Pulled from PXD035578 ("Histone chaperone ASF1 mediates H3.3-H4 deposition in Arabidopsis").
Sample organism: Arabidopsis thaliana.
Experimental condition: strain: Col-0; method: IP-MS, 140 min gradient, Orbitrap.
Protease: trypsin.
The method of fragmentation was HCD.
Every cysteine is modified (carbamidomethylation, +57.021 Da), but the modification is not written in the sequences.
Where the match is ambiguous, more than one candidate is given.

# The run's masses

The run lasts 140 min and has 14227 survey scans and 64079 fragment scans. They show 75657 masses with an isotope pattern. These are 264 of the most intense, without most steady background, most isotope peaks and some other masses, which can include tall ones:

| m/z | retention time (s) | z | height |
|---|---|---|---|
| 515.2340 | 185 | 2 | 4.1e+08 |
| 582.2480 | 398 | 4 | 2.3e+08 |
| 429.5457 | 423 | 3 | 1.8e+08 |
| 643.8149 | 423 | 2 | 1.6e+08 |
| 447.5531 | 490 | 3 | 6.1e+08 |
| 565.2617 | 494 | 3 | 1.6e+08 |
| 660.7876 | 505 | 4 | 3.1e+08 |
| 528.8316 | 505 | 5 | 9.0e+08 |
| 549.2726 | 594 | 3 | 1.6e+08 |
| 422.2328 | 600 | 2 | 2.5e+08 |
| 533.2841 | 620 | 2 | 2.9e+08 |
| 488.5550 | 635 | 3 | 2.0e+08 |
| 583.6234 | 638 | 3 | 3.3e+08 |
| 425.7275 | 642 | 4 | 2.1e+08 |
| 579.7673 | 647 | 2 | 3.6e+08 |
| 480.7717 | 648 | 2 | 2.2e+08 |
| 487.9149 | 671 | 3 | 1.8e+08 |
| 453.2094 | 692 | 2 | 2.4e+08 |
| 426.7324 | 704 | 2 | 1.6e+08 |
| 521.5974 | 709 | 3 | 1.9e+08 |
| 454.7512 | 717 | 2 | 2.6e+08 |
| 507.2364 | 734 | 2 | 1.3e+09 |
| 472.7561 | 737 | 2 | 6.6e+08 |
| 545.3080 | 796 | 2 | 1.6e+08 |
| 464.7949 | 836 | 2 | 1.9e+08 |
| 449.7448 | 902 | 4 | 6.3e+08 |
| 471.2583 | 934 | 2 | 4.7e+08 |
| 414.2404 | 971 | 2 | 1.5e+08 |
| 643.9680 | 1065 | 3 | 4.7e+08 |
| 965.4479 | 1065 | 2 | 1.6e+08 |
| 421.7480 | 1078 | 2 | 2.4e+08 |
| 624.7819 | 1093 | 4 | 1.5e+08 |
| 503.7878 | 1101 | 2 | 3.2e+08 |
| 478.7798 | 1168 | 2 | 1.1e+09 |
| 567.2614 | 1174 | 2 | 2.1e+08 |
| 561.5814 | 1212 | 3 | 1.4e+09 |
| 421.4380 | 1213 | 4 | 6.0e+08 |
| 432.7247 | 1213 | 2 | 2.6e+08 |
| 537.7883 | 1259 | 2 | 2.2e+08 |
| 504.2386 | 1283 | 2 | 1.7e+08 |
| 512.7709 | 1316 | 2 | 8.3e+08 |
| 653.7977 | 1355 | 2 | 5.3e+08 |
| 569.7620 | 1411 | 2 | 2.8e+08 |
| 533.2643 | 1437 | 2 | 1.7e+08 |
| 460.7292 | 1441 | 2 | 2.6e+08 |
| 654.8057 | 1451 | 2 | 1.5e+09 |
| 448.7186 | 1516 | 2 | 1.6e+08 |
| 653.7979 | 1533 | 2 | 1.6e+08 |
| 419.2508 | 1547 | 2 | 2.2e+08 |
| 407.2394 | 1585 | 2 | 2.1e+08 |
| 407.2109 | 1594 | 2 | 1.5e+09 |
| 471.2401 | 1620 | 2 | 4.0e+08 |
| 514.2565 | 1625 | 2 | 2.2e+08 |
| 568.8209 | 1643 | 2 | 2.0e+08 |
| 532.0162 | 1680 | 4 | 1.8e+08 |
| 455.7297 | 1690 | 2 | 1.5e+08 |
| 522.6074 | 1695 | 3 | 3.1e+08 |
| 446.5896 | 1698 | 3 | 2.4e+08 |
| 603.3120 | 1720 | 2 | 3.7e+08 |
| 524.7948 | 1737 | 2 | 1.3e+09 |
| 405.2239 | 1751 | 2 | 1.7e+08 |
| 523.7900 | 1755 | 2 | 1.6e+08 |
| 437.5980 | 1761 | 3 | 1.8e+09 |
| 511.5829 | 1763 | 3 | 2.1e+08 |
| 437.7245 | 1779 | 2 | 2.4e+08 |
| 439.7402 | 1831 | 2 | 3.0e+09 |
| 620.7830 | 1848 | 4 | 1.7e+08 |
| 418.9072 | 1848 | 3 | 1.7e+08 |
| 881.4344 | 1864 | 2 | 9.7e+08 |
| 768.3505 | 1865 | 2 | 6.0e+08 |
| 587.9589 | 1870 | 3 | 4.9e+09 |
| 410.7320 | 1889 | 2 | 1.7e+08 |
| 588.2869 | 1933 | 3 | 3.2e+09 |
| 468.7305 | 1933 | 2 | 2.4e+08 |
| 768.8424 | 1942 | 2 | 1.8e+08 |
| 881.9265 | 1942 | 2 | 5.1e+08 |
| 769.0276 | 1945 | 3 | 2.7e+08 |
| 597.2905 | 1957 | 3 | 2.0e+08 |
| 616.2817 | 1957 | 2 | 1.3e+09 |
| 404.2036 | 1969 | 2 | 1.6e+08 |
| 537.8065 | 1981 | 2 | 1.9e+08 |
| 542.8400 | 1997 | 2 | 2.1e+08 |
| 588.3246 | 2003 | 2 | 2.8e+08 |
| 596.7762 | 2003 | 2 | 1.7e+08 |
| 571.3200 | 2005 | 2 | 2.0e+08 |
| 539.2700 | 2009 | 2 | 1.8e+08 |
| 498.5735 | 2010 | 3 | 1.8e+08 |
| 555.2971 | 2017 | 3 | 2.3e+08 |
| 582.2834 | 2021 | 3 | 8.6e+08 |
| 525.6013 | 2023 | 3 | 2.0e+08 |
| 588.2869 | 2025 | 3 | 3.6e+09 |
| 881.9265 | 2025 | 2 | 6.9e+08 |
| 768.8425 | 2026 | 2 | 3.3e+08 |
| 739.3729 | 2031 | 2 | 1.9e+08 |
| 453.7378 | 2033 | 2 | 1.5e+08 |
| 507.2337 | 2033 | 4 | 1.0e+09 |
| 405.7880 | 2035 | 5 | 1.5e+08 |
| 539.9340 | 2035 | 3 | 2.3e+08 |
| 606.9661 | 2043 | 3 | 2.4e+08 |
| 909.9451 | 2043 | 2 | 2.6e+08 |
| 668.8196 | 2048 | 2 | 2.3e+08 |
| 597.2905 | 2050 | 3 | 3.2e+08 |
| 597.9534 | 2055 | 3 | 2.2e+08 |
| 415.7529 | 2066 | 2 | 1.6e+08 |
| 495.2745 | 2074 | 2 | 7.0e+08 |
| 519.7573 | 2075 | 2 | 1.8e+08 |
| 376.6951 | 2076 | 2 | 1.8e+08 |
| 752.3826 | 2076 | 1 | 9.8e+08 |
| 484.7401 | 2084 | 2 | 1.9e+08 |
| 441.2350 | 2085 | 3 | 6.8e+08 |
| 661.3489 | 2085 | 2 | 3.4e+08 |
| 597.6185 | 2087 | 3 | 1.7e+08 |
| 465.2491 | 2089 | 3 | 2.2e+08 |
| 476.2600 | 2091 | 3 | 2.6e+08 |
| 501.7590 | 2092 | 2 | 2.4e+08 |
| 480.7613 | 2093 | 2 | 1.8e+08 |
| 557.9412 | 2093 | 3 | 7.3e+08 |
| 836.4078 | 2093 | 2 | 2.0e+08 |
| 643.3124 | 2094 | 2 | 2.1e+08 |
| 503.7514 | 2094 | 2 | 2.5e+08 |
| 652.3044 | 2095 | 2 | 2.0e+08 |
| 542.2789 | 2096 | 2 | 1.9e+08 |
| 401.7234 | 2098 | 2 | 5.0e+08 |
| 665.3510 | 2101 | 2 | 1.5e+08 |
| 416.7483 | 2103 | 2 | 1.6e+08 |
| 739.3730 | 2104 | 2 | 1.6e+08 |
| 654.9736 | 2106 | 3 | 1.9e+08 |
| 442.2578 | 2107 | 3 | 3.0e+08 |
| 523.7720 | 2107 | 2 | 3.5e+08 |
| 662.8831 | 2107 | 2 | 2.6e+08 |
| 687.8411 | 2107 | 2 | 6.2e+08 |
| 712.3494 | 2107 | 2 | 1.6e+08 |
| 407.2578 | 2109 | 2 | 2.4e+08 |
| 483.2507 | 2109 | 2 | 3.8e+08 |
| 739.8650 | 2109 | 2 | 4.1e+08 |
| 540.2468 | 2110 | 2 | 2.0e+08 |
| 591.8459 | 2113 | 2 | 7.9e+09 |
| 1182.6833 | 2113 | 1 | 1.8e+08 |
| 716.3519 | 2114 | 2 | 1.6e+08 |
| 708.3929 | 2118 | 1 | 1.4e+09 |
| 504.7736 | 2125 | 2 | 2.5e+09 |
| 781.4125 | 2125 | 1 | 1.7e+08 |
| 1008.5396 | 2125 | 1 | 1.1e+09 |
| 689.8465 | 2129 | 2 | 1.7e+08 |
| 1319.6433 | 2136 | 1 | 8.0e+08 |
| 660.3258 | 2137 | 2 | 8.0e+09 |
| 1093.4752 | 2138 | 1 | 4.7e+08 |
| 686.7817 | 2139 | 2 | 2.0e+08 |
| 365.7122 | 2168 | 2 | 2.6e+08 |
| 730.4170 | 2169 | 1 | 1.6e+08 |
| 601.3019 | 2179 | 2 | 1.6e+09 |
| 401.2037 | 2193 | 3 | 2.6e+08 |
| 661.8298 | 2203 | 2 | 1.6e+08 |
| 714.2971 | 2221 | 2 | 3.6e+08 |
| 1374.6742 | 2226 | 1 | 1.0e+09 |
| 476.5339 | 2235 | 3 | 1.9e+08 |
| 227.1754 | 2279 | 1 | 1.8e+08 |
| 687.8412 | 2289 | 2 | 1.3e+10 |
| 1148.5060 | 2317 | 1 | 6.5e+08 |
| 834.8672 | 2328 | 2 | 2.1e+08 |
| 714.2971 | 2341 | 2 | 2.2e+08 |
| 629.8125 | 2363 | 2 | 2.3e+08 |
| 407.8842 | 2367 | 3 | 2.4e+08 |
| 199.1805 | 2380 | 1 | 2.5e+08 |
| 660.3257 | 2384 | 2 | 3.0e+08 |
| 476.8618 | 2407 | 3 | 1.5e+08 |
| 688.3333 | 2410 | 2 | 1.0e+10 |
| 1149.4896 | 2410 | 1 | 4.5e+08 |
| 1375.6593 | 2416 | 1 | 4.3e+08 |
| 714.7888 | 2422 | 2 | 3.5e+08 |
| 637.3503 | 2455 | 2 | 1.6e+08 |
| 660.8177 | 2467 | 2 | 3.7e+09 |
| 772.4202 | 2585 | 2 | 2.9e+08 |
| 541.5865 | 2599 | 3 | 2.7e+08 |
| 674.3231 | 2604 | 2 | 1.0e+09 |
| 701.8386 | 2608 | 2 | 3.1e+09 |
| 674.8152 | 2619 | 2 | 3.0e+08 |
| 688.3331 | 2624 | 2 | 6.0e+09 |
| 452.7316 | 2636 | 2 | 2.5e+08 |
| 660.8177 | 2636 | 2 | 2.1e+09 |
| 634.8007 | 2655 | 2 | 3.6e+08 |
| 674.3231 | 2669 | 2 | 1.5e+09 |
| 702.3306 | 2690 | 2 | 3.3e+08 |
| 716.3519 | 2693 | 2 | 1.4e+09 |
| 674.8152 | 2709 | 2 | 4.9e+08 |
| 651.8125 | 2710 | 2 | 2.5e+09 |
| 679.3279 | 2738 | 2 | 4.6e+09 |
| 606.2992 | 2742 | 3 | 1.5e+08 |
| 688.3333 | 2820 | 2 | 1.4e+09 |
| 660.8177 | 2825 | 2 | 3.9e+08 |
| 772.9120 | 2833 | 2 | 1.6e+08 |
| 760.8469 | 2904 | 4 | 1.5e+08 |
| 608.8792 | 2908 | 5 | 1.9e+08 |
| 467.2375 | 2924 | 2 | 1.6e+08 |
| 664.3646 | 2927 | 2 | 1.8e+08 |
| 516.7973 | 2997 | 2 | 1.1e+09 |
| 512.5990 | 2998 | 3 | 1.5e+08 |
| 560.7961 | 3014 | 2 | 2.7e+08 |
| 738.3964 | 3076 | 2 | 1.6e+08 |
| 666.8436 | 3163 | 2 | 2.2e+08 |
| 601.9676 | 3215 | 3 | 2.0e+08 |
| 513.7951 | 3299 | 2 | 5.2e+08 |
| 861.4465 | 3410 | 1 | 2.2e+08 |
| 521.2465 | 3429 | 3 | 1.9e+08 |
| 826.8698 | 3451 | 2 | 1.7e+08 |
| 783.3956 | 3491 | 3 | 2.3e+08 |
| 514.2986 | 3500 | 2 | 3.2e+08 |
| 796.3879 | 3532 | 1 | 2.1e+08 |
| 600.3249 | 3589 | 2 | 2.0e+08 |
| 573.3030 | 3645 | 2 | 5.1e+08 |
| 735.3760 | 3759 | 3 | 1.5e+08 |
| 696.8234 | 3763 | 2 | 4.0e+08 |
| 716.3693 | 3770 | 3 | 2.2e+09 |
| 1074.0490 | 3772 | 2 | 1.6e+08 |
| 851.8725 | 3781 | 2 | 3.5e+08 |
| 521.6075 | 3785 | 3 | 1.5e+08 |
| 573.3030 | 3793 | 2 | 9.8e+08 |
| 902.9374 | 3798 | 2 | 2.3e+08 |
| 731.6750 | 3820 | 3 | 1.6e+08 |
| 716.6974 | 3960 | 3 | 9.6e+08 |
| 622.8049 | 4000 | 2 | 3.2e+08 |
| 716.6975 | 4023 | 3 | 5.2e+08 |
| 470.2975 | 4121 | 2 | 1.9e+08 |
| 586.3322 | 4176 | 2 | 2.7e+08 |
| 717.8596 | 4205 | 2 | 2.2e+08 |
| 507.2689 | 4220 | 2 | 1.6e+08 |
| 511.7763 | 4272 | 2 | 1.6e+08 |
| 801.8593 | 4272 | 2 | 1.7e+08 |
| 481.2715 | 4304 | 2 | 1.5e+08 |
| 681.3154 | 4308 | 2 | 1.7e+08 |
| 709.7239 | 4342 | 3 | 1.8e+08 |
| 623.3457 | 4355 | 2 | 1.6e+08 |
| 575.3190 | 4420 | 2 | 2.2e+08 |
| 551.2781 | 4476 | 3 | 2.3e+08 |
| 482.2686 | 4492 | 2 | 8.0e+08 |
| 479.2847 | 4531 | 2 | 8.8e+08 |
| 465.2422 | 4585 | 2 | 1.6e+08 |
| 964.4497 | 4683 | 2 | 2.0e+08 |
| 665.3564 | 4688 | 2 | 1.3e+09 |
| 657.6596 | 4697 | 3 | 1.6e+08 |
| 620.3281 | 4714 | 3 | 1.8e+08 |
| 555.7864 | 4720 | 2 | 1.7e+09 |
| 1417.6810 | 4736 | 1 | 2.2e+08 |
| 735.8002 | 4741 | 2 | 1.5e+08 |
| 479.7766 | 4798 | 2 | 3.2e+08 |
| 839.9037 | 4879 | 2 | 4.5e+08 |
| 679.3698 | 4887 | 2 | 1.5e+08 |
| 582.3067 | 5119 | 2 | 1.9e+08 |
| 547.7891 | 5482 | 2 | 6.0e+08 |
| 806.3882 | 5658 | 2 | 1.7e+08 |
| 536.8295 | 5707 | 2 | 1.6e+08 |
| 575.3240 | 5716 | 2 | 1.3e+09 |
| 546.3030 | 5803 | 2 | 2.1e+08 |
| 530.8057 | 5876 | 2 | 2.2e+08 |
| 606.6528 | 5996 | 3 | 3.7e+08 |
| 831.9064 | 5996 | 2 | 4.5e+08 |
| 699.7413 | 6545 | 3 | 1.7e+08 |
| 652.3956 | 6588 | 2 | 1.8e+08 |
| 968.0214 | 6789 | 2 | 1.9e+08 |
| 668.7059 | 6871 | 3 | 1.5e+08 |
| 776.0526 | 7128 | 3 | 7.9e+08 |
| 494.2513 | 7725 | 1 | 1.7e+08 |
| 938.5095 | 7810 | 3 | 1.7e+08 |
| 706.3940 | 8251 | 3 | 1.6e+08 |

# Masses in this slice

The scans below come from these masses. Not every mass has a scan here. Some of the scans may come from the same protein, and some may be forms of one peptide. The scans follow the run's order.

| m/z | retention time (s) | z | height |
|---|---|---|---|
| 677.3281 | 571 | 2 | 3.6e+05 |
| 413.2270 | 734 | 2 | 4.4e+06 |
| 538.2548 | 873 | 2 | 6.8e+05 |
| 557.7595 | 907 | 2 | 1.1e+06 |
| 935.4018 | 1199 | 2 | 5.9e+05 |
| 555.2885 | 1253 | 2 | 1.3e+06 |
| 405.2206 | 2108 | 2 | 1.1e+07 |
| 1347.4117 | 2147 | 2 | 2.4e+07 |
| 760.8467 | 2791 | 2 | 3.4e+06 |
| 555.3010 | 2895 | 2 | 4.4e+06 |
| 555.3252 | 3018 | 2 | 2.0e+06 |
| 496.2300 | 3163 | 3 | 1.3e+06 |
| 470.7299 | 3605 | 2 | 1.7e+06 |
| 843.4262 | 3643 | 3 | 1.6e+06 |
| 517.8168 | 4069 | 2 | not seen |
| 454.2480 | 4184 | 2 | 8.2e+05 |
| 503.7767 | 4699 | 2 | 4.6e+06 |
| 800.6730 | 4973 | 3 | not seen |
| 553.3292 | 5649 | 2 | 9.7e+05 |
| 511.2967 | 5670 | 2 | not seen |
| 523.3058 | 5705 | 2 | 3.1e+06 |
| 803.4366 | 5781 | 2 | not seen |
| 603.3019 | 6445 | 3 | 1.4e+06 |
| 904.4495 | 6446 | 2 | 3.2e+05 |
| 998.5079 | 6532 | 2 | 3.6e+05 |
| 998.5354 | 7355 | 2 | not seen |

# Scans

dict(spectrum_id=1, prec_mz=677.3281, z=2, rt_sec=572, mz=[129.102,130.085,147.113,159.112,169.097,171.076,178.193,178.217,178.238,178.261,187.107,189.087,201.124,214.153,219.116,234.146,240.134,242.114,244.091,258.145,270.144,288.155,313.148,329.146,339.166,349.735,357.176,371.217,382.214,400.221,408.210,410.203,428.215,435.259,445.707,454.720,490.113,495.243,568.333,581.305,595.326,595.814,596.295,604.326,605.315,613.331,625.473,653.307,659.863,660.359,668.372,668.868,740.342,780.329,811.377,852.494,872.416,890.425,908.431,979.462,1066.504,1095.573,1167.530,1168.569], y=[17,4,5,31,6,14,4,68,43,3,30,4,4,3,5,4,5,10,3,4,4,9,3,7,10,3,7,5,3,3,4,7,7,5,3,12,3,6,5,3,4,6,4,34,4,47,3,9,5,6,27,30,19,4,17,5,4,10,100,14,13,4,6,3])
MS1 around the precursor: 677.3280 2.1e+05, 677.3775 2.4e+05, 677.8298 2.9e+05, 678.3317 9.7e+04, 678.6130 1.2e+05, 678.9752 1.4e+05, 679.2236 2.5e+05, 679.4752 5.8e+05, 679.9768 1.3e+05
Explained peaks: 129.102 (y1-H2O+); 130.085 (y1-NH3+); 147.113 (y1+); 159.112 (a2+); 169.097 (b2-H2O+); 171.076 (int. TS-H2O); 187.107 (b2+); 189.087 (int. TS); 201.124 (int. VT); 234.146 (y2+); 240.134 (int. APA); 270.144 (b3-H2O+); 288.155 (b3+); 313.148 (int. PASG); 357.176 (b4-H2O+); 408.210 (y4+); 428.215 (b5-H2O+); 445.707 (y10-H2O++); 454.720 (y10++); 495.243 (y5+); 596.295 (y6+); 653.307 (y7+); 740.342 (y8+); 811.377 (y9+); 890.425 (y10-H2O+); 908.431 (y10+); 979.462 (y11+); 1066.504 (y12+); 1167.530 (y13+)
Putative peptide: SVTSAPASGTSSSSK (prob. 99%)

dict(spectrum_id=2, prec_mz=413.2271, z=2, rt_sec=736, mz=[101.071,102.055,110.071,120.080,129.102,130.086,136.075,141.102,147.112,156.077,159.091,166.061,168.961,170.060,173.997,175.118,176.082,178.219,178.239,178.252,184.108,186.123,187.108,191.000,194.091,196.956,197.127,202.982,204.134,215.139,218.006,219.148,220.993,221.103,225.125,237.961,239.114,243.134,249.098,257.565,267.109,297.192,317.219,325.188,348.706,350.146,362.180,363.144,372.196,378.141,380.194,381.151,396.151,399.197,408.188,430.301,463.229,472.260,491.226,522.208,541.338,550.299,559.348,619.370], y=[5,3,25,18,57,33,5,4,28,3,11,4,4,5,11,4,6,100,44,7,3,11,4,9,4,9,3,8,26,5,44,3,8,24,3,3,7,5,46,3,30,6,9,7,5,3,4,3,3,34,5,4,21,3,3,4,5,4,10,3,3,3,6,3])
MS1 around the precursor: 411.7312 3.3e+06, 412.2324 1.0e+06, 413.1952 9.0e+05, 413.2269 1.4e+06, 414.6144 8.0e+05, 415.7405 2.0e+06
Explained peaks: 102.055 (a1+); 110.071 (imm H); 129.102 (y1-H2O+); 130.086 (y1-NH3+); 147.112 (y1+); 186.123 (y2-H2O+); 187.108 (y2-NH3+); 204.134 (y2+); 239.114 (a2+); 249.098 (b2-H2O+); 267.109 (b2+); 317.219 (y3+); 348.706 (y6++); 362.180 (int. HEL-H2O); 378.141 (b3-H2O+); 380.194 (int. HEL); 396.151 (b3+); 430.301 (y4+); 491.226 (b4-H2O+); 541.338 (y5-H2O+); 559.348 (y5+)
Putative peptide: EHELLGK (prob. 99%)

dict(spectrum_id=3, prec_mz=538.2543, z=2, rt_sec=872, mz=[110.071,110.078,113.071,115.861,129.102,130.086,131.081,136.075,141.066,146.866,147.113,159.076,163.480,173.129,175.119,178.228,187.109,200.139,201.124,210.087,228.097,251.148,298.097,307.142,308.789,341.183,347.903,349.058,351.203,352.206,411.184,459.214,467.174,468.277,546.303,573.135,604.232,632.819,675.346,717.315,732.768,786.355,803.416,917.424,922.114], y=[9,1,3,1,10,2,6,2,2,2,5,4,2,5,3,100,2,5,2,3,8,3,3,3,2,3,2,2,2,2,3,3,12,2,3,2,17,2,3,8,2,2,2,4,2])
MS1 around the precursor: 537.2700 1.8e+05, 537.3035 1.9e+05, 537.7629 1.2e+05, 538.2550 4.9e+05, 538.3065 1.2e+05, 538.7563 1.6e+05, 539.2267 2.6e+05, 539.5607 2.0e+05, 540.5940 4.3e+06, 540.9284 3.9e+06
Explained peaks: 110.071 (imm H); 129.102 (y1-H2O+); 130.086 (y1-NH3+); 131.081 (a2+); 141.066 (b2-H2O+); 147.113 (y1+); 159.076 (b2+); 228.097 (b3-H2O+); 307.142 (y2+); 341.183 (b4-H2O+); 459.214 (y7++); 467.174 (y3+); 604.232 (y4+); 717.315 (y5+); 917.424 (y7+)
Putative peptide: GTSLLHCCK (prob. 99%)

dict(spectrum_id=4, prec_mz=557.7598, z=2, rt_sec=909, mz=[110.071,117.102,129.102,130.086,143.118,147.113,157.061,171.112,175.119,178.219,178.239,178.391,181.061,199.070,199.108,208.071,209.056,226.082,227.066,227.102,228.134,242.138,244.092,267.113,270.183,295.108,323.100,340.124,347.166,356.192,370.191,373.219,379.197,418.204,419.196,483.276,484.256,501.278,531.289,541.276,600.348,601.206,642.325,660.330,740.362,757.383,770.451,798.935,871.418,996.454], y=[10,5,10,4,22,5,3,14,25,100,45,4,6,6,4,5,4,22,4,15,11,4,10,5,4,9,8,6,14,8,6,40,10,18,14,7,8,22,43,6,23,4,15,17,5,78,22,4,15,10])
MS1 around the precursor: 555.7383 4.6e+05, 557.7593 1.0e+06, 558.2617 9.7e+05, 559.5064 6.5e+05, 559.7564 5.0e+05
Explained peaks: 175.119 (y1+); 226.082 (b2-H2O+); 227.066 (b2-NH3+); 244.092 (b2+); 340.124 (b3-H2O+); 347.166 (y3+); 370.191 (y7-H2O++); 379.197 (y7++); 418.204 (y4+); 531.289 (y5+); 642.325 (y6-H2O+); 660.330 (y6+); 740.362 (y7-NH3+); 757.383 (y7+); 871.418 (y8+)
Putative peptide: ENNPELAGDR (prob. 99%)

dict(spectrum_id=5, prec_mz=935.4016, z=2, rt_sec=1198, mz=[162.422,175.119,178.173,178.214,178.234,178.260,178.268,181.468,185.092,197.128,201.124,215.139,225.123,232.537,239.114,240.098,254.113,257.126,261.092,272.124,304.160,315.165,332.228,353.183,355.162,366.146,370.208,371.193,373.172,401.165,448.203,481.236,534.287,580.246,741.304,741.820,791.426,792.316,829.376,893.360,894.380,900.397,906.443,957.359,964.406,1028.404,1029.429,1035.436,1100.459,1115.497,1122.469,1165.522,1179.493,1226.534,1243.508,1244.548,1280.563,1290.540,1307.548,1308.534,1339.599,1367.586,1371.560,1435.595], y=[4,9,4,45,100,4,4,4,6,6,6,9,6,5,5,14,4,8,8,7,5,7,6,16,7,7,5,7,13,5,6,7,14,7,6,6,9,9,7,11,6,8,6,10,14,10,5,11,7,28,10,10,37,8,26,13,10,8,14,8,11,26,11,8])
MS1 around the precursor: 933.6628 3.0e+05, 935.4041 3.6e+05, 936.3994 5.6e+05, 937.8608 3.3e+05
Explained peaks: 175.119 (y1+); 215.139 (a2+); 225.123 (b2-H2O+); 304.160 (y2+); 353.183 (b3-H2O+); 371.193 (b3+); 481.236 (b4-H2O+); 580.246 (y4+); 741.304 (y13-H2O++); 792.316 (y6-CH4SO+); 957.359 (y7+); 964.406 (y8-CH4SO+); 1028.404 (y8+); 1035.436 (y9-CH4SO+); 1122.469 (y10-CH4SO+); 1179.493 (y11-CH4SO+); 1243.508 (y11+); 1290.540 (b12+); 1307.548 (y12-CH4SO+); 1371.560 (y12+)
Putative peptide: ELQQQGSAATEM[Oxidation]EM[Oxidation]ER (prob. 99%)

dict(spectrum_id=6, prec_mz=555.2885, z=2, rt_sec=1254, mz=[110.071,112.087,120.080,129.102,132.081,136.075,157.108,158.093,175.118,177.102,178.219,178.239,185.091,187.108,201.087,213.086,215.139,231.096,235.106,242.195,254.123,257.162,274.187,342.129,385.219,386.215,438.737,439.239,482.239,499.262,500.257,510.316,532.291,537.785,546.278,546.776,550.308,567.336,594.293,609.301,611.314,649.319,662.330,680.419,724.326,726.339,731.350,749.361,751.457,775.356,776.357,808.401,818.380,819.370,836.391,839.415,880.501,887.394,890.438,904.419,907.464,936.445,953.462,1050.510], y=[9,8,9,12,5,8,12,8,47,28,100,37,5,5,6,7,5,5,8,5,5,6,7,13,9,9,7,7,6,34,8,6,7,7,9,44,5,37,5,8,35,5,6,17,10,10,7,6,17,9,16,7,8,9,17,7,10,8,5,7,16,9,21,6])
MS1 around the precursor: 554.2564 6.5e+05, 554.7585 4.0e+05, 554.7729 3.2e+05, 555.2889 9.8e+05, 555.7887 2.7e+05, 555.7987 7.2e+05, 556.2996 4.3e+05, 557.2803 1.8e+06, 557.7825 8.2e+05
Explained peaks: 112.087 (imm R-NH3); 136.075 (imm Y); 157.108 (y1-H2O+); 158.093 (y1-NH3+); 175.118 (y1+); 254.123 (b2-NH3+); 257.162 (y2-NH3+); 274.187 (y2+); 482.239 (b4-NH3+); 499.262 (b4+); 546.278 (precursor-H2O++); 546.776 (precursor-NH3++); 594.293 (y5-NH3+); 611.314 (y5+); 662.330 (b5+); 726.339 (y6+); 731.350 (b6-H2O+); 749.361 (b6+); 818.380 (b7-H2O+); 819.370 (b7-NH3+); 836.391 (b7+); 839.415 (y7+); 936.445 (y8-NH3+); 953.462 (y8+)
Putative peptide: RNLDYSSVR (prob. 99%)

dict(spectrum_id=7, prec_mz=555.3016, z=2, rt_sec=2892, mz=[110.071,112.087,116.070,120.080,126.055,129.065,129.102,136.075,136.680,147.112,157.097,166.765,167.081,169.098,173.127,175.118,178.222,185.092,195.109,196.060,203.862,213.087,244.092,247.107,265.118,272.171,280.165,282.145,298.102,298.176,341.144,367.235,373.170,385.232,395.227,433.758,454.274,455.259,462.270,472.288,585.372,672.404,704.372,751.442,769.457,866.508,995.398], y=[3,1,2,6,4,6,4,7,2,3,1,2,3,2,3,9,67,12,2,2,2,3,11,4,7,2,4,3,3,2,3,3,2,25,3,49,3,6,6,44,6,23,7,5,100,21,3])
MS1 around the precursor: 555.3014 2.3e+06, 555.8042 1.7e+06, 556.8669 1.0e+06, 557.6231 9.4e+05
Explained peaks: -
Putative peptide: no reliable match

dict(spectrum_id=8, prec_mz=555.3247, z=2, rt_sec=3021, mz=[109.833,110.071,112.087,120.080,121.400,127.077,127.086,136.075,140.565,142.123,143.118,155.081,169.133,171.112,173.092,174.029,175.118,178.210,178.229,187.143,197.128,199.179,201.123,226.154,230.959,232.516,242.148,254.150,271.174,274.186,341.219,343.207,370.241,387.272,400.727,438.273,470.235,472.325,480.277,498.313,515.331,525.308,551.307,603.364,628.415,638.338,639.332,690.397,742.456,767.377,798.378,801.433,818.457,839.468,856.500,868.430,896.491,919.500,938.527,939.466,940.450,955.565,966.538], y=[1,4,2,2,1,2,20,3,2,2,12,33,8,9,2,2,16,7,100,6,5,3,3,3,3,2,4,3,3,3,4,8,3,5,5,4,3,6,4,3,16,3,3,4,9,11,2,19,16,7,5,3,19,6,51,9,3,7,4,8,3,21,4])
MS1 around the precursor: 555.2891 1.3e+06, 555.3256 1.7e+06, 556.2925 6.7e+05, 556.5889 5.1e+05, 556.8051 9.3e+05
Explained peaks: 112.087 (imm R-NH3); 127.086 (a2+); 155.081 (b2+); 169.133 (int. PV-CO); 175.118 (y1+); 197.128 (int. PV); 226.154 (a3+); 242.148 (int. IQ); 254.150 (b3+); 274.186 (y2+); 341.219 (int. QIV); 370.241 (y3-NH3+); 387.272 (y3+); 470.235 (int. NNIQ); 515.331 (y4+); 628.415 (y5+); 742.456 (y6+); 818.457 (b8-H2O+); 839.468 (y7-NH3+); 856.500 (y7+); 938.527 (y8-NH3+); 955.565 (y8+)
Putative peptide: GPVNNIQIVR (prob. 99%)

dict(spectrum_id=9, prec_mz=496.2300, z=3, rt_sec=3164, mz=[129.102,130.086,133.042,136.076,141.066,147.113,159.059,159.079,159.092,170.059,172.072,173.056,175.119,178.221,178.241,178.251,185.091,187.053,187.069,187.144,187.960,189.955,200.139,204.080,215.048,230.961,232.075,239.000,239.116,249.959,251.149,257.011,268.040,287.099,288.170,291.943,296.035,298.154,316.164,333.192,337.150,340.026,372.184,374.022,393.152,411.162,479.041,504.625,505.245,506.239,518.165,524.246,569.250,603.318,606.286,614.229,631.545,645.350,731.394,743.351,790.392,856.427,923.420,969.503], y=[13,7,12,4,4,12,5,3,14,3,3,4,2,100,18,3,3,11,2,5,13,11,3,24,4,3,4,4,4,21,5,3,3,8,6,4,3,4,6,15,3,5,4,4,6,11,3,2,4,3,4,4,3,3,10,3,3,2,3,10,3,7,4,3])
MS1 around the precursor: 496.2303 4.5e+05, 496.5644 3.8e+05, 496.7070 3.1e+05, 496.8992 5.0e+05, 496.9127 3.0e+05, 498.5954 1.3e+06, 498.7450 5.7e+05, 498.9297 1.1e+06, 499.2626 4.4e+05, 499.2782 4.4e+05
Explained peaks: 129.102 (y1-H2O+); 130.086 (y1-NH3+); 133.042 (a1+); 147.113 (y1+); 159.092 (imm W); 204.080 (a2+); 232.075 (b2+); 287.099 (int. DGN); 316.164 (y2-NH3+); 333.192 (y2+); 411.162 (int. HTGD); 505.245 (y4+); 518.165 (b5+); 606.286 (y5+); 614.229 (b6-NH3+); 743.351 (y6+); 856.427 (y7+); 969.503 (y8+)
Putative peptide: CADGNILHTGDWK (prob. 99%)

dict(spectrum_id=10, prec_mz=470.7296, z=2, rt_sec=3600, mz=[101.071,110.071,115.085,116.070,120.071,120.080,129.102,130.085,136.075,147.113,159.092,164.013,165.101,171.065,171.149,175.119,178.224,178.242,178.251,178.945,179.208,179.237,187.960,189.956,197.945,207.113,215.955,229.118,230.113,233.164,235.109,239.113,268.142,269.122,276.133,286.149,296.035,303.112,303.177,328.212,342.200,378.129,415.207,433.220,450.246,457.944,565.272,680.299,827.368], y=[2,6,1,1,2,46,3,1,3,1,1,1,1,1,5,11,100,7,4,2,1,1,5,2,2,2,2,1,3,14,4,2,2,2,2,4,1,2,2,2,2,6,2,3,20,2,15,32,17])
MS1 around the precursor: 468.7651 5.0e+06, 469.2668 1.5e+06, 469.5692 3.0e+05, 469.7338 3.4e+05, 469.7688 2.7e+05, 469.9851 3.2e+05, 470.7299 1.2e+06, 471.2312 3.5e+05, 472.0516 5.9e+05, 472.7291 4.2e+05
Explained peaks: 101.071 (imm Q); 120.080 (imm F); 175.119 (y1+); 233.164 (a2+); 276.133 (int. FQ); 286.149 (y2-NH3+); 303.177 (y2+); 378.129 (int. FDD); 433.220 (y3-NH3+); 450.246 (y3+); 565.272 (y4+); 680.299 (y5+); 827.368 (y6+)
Putative peptide: LFDDFQR (prob. 99%)

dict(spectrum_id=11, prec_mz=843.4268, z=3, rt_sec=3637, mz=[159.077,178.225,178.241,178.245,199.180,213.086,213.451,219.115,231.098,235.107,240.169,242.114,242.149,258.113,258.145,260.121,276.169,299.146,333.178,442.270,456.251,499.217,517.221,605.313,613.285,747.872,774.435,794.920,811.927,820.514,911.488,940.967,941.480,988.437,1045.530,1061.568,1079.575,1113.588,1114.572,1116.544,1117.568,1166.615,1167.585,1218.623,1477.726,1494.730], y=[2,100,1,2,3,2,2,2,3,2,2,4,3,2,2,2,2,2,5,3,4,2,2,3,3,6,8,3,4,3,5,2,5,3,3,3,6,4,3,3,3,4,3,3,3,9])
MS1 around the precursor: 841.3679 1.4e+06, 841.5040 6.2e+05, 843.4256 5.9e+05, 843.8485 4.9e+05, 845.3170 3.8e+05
Explained peaks: 159.077 (b2+); 242.114 (b3-H2O+); 258.145 (y2-H2O+); 260.121 (b3+); 333.178 (y3+); 456.251 (y9++); 499.217 (b5-H2O+); 517.221 (b5+); 613.285 (b6-NH3+); 747.872 (y15++); 774.435 (y8+); 811.927 (y16++); 911.488 (y9+); 940.967 (y18-NH3++); 1061.568 (y11-H2O+); 1079.575 (y11+); 1117.568 (b22-H2O++); 1166.615 (y12+); 1477.726 (y15-NH3+); 1494.730 (y15+)
Putative peptide: TGTEQLQFKPCASPAHGLTAVGEK as its M+1 isotope (prob. 90%)

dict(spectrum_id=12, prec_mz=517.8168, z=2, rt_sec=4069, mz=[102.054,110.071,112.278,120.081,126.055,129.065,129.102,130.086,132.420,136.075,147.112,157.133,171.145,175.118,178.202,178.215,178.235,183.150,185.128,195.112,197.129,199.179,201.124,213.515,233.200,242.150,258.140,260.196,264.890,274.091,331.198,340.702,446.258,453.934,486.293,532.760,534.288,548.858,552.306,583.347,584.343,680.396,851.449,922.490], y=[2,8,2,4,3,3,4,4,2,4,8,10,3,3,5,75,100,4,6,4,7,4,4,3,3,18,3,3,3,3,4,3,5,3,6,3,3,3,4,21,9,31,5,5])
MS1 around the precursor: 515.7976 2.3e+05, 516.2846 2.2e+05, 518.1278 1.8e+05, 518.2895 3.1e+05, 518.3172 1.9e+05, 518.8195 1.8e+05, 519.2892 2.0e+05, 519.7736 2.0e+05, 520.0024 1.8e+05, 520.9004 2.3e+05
Explained peaks: 102.054 (imm E); 129.065 (b2+); 129.102 (y1-H2O+); 130.086 (y1-NH3+); 147.112 (y1+); 242.150 (b3+); 340.702 (y6++); 486.293 (y4+); 534.288 (int. PPPLE); 583.347 (y5+); 680.396 (y6+)
Putative peptide: GALIPPPLEK (prob. 99%)

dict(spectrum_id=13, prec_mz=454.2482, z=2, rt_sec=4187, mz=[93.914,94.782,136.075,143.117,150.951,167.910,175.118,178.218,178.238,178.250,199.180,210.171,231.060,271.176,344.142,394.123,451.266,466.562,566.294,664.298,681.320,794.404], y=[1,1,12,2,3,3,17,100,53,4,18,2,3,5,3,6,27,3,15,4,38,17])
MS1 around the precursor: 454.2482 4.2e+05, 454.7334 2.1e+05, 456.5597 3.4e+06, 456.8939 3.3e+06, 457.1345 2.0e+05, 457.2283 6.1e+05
Explained peaks: 136.075 (imm Y); 175.118 (y1+); 199.180 (a2+); 231.060 (int. DD); 271.176 (y2-NH3+); 344.142 (int. LDD); 394.123 (int. DDY); 451.266 (y3+); 566.294 (y4+); 664.298 (y5-NH3+); 681.320 (y5+); 794.404 (y6+)
Putative peptide: LLDDYLR (prob. 85%); alternatively something else (prob. 15%)

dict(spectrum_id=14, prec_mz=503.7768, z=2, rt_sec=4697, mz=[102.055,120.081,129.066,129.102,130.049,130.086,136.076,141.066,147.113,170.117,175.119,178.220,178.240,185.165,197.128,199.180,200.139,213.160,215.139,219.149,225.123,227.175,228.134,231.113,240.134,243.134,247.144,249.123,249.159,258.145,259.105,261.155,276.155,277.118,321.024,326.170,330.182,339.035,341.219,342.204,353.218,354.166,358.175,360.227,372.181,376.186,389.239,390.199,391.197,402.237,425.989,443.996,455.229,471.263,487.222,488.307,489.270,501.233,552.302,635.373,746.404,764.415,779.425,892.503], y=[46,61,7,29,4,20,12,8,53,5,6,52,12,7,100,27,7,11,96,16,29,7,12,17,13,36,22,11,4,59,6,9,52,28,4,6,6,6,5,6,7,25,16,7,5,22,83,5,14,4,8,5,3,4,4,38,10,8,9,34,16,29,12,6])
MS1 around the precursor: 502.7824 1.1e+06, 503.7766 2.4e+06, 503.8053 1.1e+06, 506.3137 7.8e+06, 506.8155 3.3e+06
Explained peaks: 102.055 (a1+); 120.081 (imm F); 129.102 (y1-H2O+); 130.086 (y1-NH3+); 147.113 (y1+); 185.165 (int. VL-CO); 213.160 (int. VL); 215.139 (a2+); 219.149 (int. FV-CO); 225.123 (b2-H2O+); 243.134 (b2+); 247.144 (int. FV); 249.123 (int. EF-CO); 258.145 (y2-H2O+); 259.105 (int. EF-H2O); 276.155 (y2+); 277.118 (int. EF); 342.204 (int. VLE); 354.166 (b3-H2O+); 358.175 (int. EFV-H2O); 360.227 (int. FVL); 376.186 (int. EFV); 389.239 (y3+); 390.199 (int. LEF); 488.307 (y4+); 489.270 (int. LEFV); 501.233 (b4-H2O+); 635.373 (y5+); 746.404 (y6-H2O+); 764.415 (y6+)
Putative peptide: ELEFVLEK (prob. 99%)

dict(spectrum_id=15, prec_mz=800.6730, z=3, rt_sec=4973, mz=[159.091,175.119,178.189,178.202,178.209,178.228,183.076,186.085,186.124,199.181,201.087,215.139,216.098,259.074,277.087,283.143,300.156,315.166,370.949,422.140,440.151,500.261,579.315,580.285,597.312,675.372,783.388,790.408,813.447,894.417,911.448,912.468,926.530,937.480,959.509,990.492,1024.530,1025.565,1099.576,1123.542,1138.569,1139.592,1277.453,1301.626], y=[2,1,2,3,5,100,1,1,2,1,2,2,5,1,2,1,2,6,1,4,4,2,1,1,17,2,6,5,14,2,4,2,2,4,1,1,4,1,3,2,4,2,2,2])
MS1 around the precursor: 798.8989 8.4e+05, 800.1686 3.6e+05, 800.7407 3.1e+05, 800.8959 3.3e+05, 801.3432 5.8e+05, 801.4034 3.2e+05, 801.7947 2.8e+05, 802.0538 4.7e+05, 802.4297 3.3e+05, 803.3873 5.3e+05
Explained peaks: 159.091 (imm W); 175.119 (y1+); 675.372 (y6+); 790.408 (y7+); 937.480 (y8+); 1123.542 (y9+); 1277.453 (b12+)
Putative peptide: KVEEDGGDDGCDWFDNSSLVR (prob. 90%)
Probably mixed in: EAVYNLQWPPNGGR (2+, m/z 800.90): 201.087 (b2+); 300.156 (b3+); 597.312 (y6+); 783.388 (y7+); 911.448 (y8+); 1024.530 (y9+); 1138.569 (y10+)

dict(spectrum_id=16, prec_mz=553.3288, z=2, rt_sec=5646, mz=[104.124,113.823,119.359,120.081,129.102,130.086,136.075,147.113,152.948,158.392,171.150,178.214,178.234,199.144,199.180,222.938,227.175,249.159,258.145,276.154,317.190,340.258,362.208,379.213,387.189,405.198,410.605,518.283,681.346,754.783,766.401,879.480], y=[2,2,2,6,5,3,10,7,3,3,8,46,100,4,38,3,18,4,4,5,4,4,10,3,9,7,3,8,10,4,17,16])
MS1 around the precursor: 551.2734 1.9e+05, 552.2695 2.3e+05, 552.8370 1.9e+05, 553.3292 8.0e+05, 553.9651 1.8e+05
Explained peaks: -
Putative peptide: no peptide assigned

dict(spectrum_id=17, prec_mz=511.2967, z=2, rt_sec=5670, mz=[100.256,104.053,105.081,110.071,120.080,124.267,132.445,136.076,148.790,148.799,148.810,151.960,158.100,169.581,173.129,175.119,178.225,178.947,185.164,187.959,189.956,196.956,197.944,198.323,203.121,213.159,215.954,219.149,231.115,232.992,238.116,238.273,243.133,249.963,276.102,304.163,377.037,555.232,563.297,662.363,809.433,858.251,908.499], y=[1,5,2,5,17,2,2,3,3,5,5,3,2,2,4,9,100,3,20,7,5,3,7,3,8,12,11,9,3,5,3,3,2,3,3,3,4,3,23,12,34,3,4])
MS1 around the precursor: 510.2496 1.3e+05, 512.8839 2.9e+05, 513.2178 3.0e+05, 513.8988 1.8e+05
Explained peaks: 104.053 (imm M); 120.080 (imm F); 175.119 (y1+); 185.164 (a2+); 213.159 (b2+); 276.102 (int. GMS); 304.163 (int. FVG); 563.297 (y5+); 662.363 (y6+); 809.433 (y7+); 908.499 (y8+)
Putative peptide: LVFVGMSLR (prob. 99%)

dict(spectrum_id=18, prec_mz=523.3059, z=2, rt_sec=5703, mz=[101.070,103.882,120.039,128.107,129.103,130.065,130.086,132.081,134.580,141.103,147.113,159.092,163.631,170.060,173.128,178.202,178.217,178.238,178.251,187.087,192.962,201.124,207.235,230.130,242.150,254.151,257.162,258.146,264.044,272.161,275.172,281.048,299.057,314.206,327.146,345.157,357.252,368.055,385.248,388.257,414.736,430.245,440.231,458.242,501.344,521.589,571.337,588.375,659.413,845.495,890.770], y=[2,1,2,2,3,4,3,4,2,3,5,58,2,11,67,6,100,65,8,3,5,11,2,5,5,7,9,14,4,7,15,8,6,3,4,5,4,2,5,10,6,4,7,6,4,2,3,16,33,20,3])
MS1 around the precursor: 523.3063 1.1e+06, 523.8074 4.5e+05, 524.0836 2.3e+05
Explained peaks: 101.070 (imm Q); 129.103 (y1-H2O+); 130.086 (y1-NH3+); 147.113 (y1+); 159.092 (imm W); 173.128 (a2+); 201.124 (b2+); 242.150 (int. IQ); 254.151 (int. ASL-H2O); 257.162 (y2-H2O+); 258.146 (y2-NH3+); 272.161 (int. ASL); 275.172 (y2+); 314.206 (int. SLI); 327.146 (int. WAS-H2O); 345.157 (int. WAS); 385.248 (int. ASLI); 388.257 (y3+); 414.736 (y7-NH3++); 430.245 (a4+); 440.231 (b4-H2O+); 458.242 (b4+); 501.344 (y4+); 588.375 (y5+); 659.413 (y6+); 845.495 (y7+)
Putative peptide: SLWASLIQK (prob. 99%)

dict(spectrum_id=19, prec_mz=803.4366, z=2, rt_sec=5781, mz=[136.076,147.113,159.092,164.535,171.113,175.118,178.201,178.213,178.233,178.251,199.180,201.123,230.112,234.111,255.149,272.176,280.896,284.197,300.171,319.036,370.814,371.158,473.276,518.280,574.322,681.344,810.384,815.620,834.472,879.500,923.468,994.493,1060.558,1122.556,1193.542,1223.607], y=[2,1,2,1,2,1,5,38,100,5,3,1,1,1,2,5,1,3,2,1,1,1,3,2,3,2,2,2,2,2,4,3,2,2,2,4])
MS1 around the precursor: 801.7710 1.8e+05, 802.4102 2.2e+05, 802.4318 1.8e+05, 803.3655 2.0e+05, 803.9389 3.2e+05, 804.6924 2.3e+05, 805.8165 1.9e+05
Explained peaks: 147.113 (y1+); 171.113 (b2+); 284.197 (b3+); 473.276 (y5+); 574.322 (y6+); 834.472 (y8+); 994.493 (y9+); 1122.556 (y10+); 1223.607 (y11+)
Putative peptide: LGLVTQCFLTGPATK (prob. 90%)

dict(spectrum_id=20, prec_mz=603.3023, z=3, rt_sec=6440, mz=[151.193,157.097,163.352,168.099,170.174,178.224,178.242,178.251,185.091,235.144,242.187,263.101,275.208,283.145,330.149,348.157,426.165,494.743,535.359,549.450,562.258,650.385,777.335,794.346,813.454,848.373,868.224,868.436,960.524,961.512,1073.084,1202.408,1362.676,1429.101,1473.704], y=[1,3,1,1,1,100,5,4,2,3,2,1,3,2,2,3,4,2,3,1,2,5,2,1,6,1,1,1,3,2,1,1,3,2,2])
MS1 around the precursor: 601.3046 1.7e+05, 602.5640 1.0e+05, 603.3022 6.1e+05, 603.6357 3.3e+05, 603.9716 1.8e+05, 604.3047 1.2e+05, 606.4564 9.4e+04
Explained peaks: 157.097 (a2+); 185.091 (b2+); 275.208 (y2+); 330.149 (b3-H2O+); 348.157 (b3+); 535.359 (y4+); 562.258 (b5+); 650.385 (y5+); 777.335 (b7+); 813.454 (y6+); 848.373 (b8+); 960.524 (y7+)
Putative peptide: SPYVDTNAFYDFLKK (prob. 99%)

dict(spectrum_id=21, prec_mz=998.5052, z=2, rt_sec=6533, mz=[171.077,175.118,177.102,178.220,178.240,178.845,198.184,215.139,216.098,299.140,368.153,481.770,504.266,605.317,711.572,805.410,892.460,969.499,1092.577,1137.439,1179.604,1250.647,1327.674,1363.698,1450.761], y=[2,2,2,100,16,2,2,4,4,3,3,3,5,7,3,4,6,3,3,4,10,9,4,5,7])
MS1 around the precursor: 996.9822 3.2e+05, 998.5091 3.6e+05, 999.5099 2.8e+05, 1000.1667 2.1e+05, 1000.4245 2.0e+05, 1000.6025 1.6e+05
Explained peaks: 216.098 (b3+); 504.266 (y4+); 605.317 (y5+); 892.460 (y8+); 1092.577 (y10+); 1179.604 (y11+); 1250.647 (y12+); 1450.761 (y14+)
Putative peptide: GASTSAASLASSLSSLTIEDK (prob. 90%)

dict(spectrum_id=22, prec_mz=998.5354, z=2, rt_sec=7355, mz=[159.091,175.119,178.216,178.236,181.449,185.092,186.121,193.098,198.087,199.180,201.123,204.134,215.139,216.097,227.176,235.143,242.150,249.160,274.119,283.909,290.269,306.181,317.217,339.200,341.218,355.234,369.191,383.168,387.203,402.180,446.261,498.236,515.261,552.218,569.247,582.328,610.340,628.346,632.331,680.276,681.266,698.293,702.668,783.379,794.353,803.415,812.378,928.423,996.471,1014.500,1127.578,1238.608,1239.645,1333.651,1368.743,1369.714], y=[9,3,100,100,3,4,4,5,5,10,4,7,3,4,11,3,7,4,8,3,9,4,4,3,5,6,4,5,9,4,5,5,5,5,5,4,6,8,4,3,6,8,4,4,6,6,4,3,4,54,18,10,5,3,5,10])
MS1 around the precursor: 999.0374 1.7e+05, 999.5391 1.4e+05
Explained peaks: 159.091 (imm W); 199.180 (a2+); 204.134 (y2+); 227.176 (b2+); 317.217 (y3+); 339.200 (int. QLP); 355.234 (b3+); 369.191 (int. SWI-H2O); 383.168 (int. PNGN); 387.203 (int. SWI); 402.180 (int. QSW); 446.261 (y4+); 515.261 (int. LQSW); 569.247 (int. PNGNW); 610.340 (b5-H2O+); 628.346 (b5+); 698.293 (int. PNGNWE); 1014.500 (y9+); 1127.578 (y10+); 1238.608 (y11-NH3+)
Putative peptide: ILQSWIQLPNGNWELGK (prob. 99%)

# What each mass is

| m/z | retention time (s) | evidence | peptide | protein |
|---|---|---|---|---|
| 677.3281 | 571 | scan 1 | SVTSAPASGTSSSSK | RNJ |
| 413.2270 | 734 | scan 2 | EHELLGK | RNJ |
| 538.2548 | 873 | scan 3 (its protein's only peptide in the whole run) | GTSLLHCCK | GRI (rests on one peptide) |
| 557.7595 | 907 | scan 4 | ENNPELAGDR | EIF2B |
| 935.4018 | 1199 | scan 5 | ELQQQGSAATEM[Oxidation]EM[Oxidation]ER | RID3 |
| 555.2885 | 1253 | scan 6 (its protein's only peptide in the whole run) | RNLDYSSVR | SUMO5 (rests on one peptide) |
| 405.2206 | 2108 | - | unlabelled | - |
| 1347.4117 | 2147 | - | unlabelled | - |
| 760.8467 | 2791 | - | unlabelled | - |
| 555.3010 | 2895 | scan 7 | unlabelled | - |
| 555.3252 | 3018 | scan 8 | GPVNNIQIVR | RID3 |
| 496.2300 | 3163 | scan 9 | CADGNILHTGDWK | RNJ |
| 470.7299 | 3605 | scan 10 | LFDDFQR | RID3 |
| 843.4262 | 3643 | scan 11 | TGTEQLQFKPCASPAHGLTAVGEK as its M+1 isotope | RID3 |
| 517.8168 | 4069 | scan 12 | GALIPPPLEK | RID3 |
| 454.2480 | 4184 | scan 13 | LLDDYLR | nucleoside-diphosphate kinase (A0A7G2FMH0) (or a close relative) |
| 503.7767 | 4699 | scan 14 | ELEFVLEK | At1g61730 |
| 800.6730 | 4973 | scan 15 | KVEEDGGDDGCDWFDNSSLVR | At1g61730 |
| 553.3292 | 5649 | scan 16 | unlabelled | - |
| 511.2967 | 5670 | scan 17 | LVFVGMSLR | RNJ |
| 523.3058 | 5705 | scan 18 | SLWASLIQK | RNJ |
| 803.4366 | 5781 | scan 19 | LGLVTQCFLTGPATK | AGO2 |
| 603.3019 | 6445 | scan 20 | SPYVDTNAFYDFLKK | At1g61730 |
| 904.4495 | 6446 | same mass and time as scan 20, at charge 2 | SPYVDTNAFYDFLKK | At1g61730 |
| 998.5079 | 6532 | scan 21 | GASTSAASLASSLSSLTIEDK | AGO2 |
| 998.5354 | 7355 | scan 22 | ILQSWIQLPNGNWELGK | VIII-1 |

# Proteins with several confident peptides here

- Scans 1, 2, 9, 17 and 18: 5 peptides of Ribonuclease J (RNJ, Q84W56). These scans cover residues 60-74, 257-269, 356-364, 502-508 and 871-879 of its 911 residues.
- Scans 5, 8, 10, 11 and 12: 5 peptides of Protein ROOT INITIATION DEFECTIVE 3 (RID3, Q9M3B4). These scans cover residues 22-45, 152-158, 310-319, 337-346 and 387-402 of its 438 residues.
- Scans 14, 15 and 20: 3 peptides of Probable transcription factor At1g61730 (At1g61730, Q9SYA9). These scans cover residues 181-195, 289-309 and 347-354 of its 376 residues.
- Scans 19 and 21: 2 peptides of Protein argonaute 2 (AGO2, Q9SHF3). These scans cover residues 689-703 and 978-998 of its 1014 residues.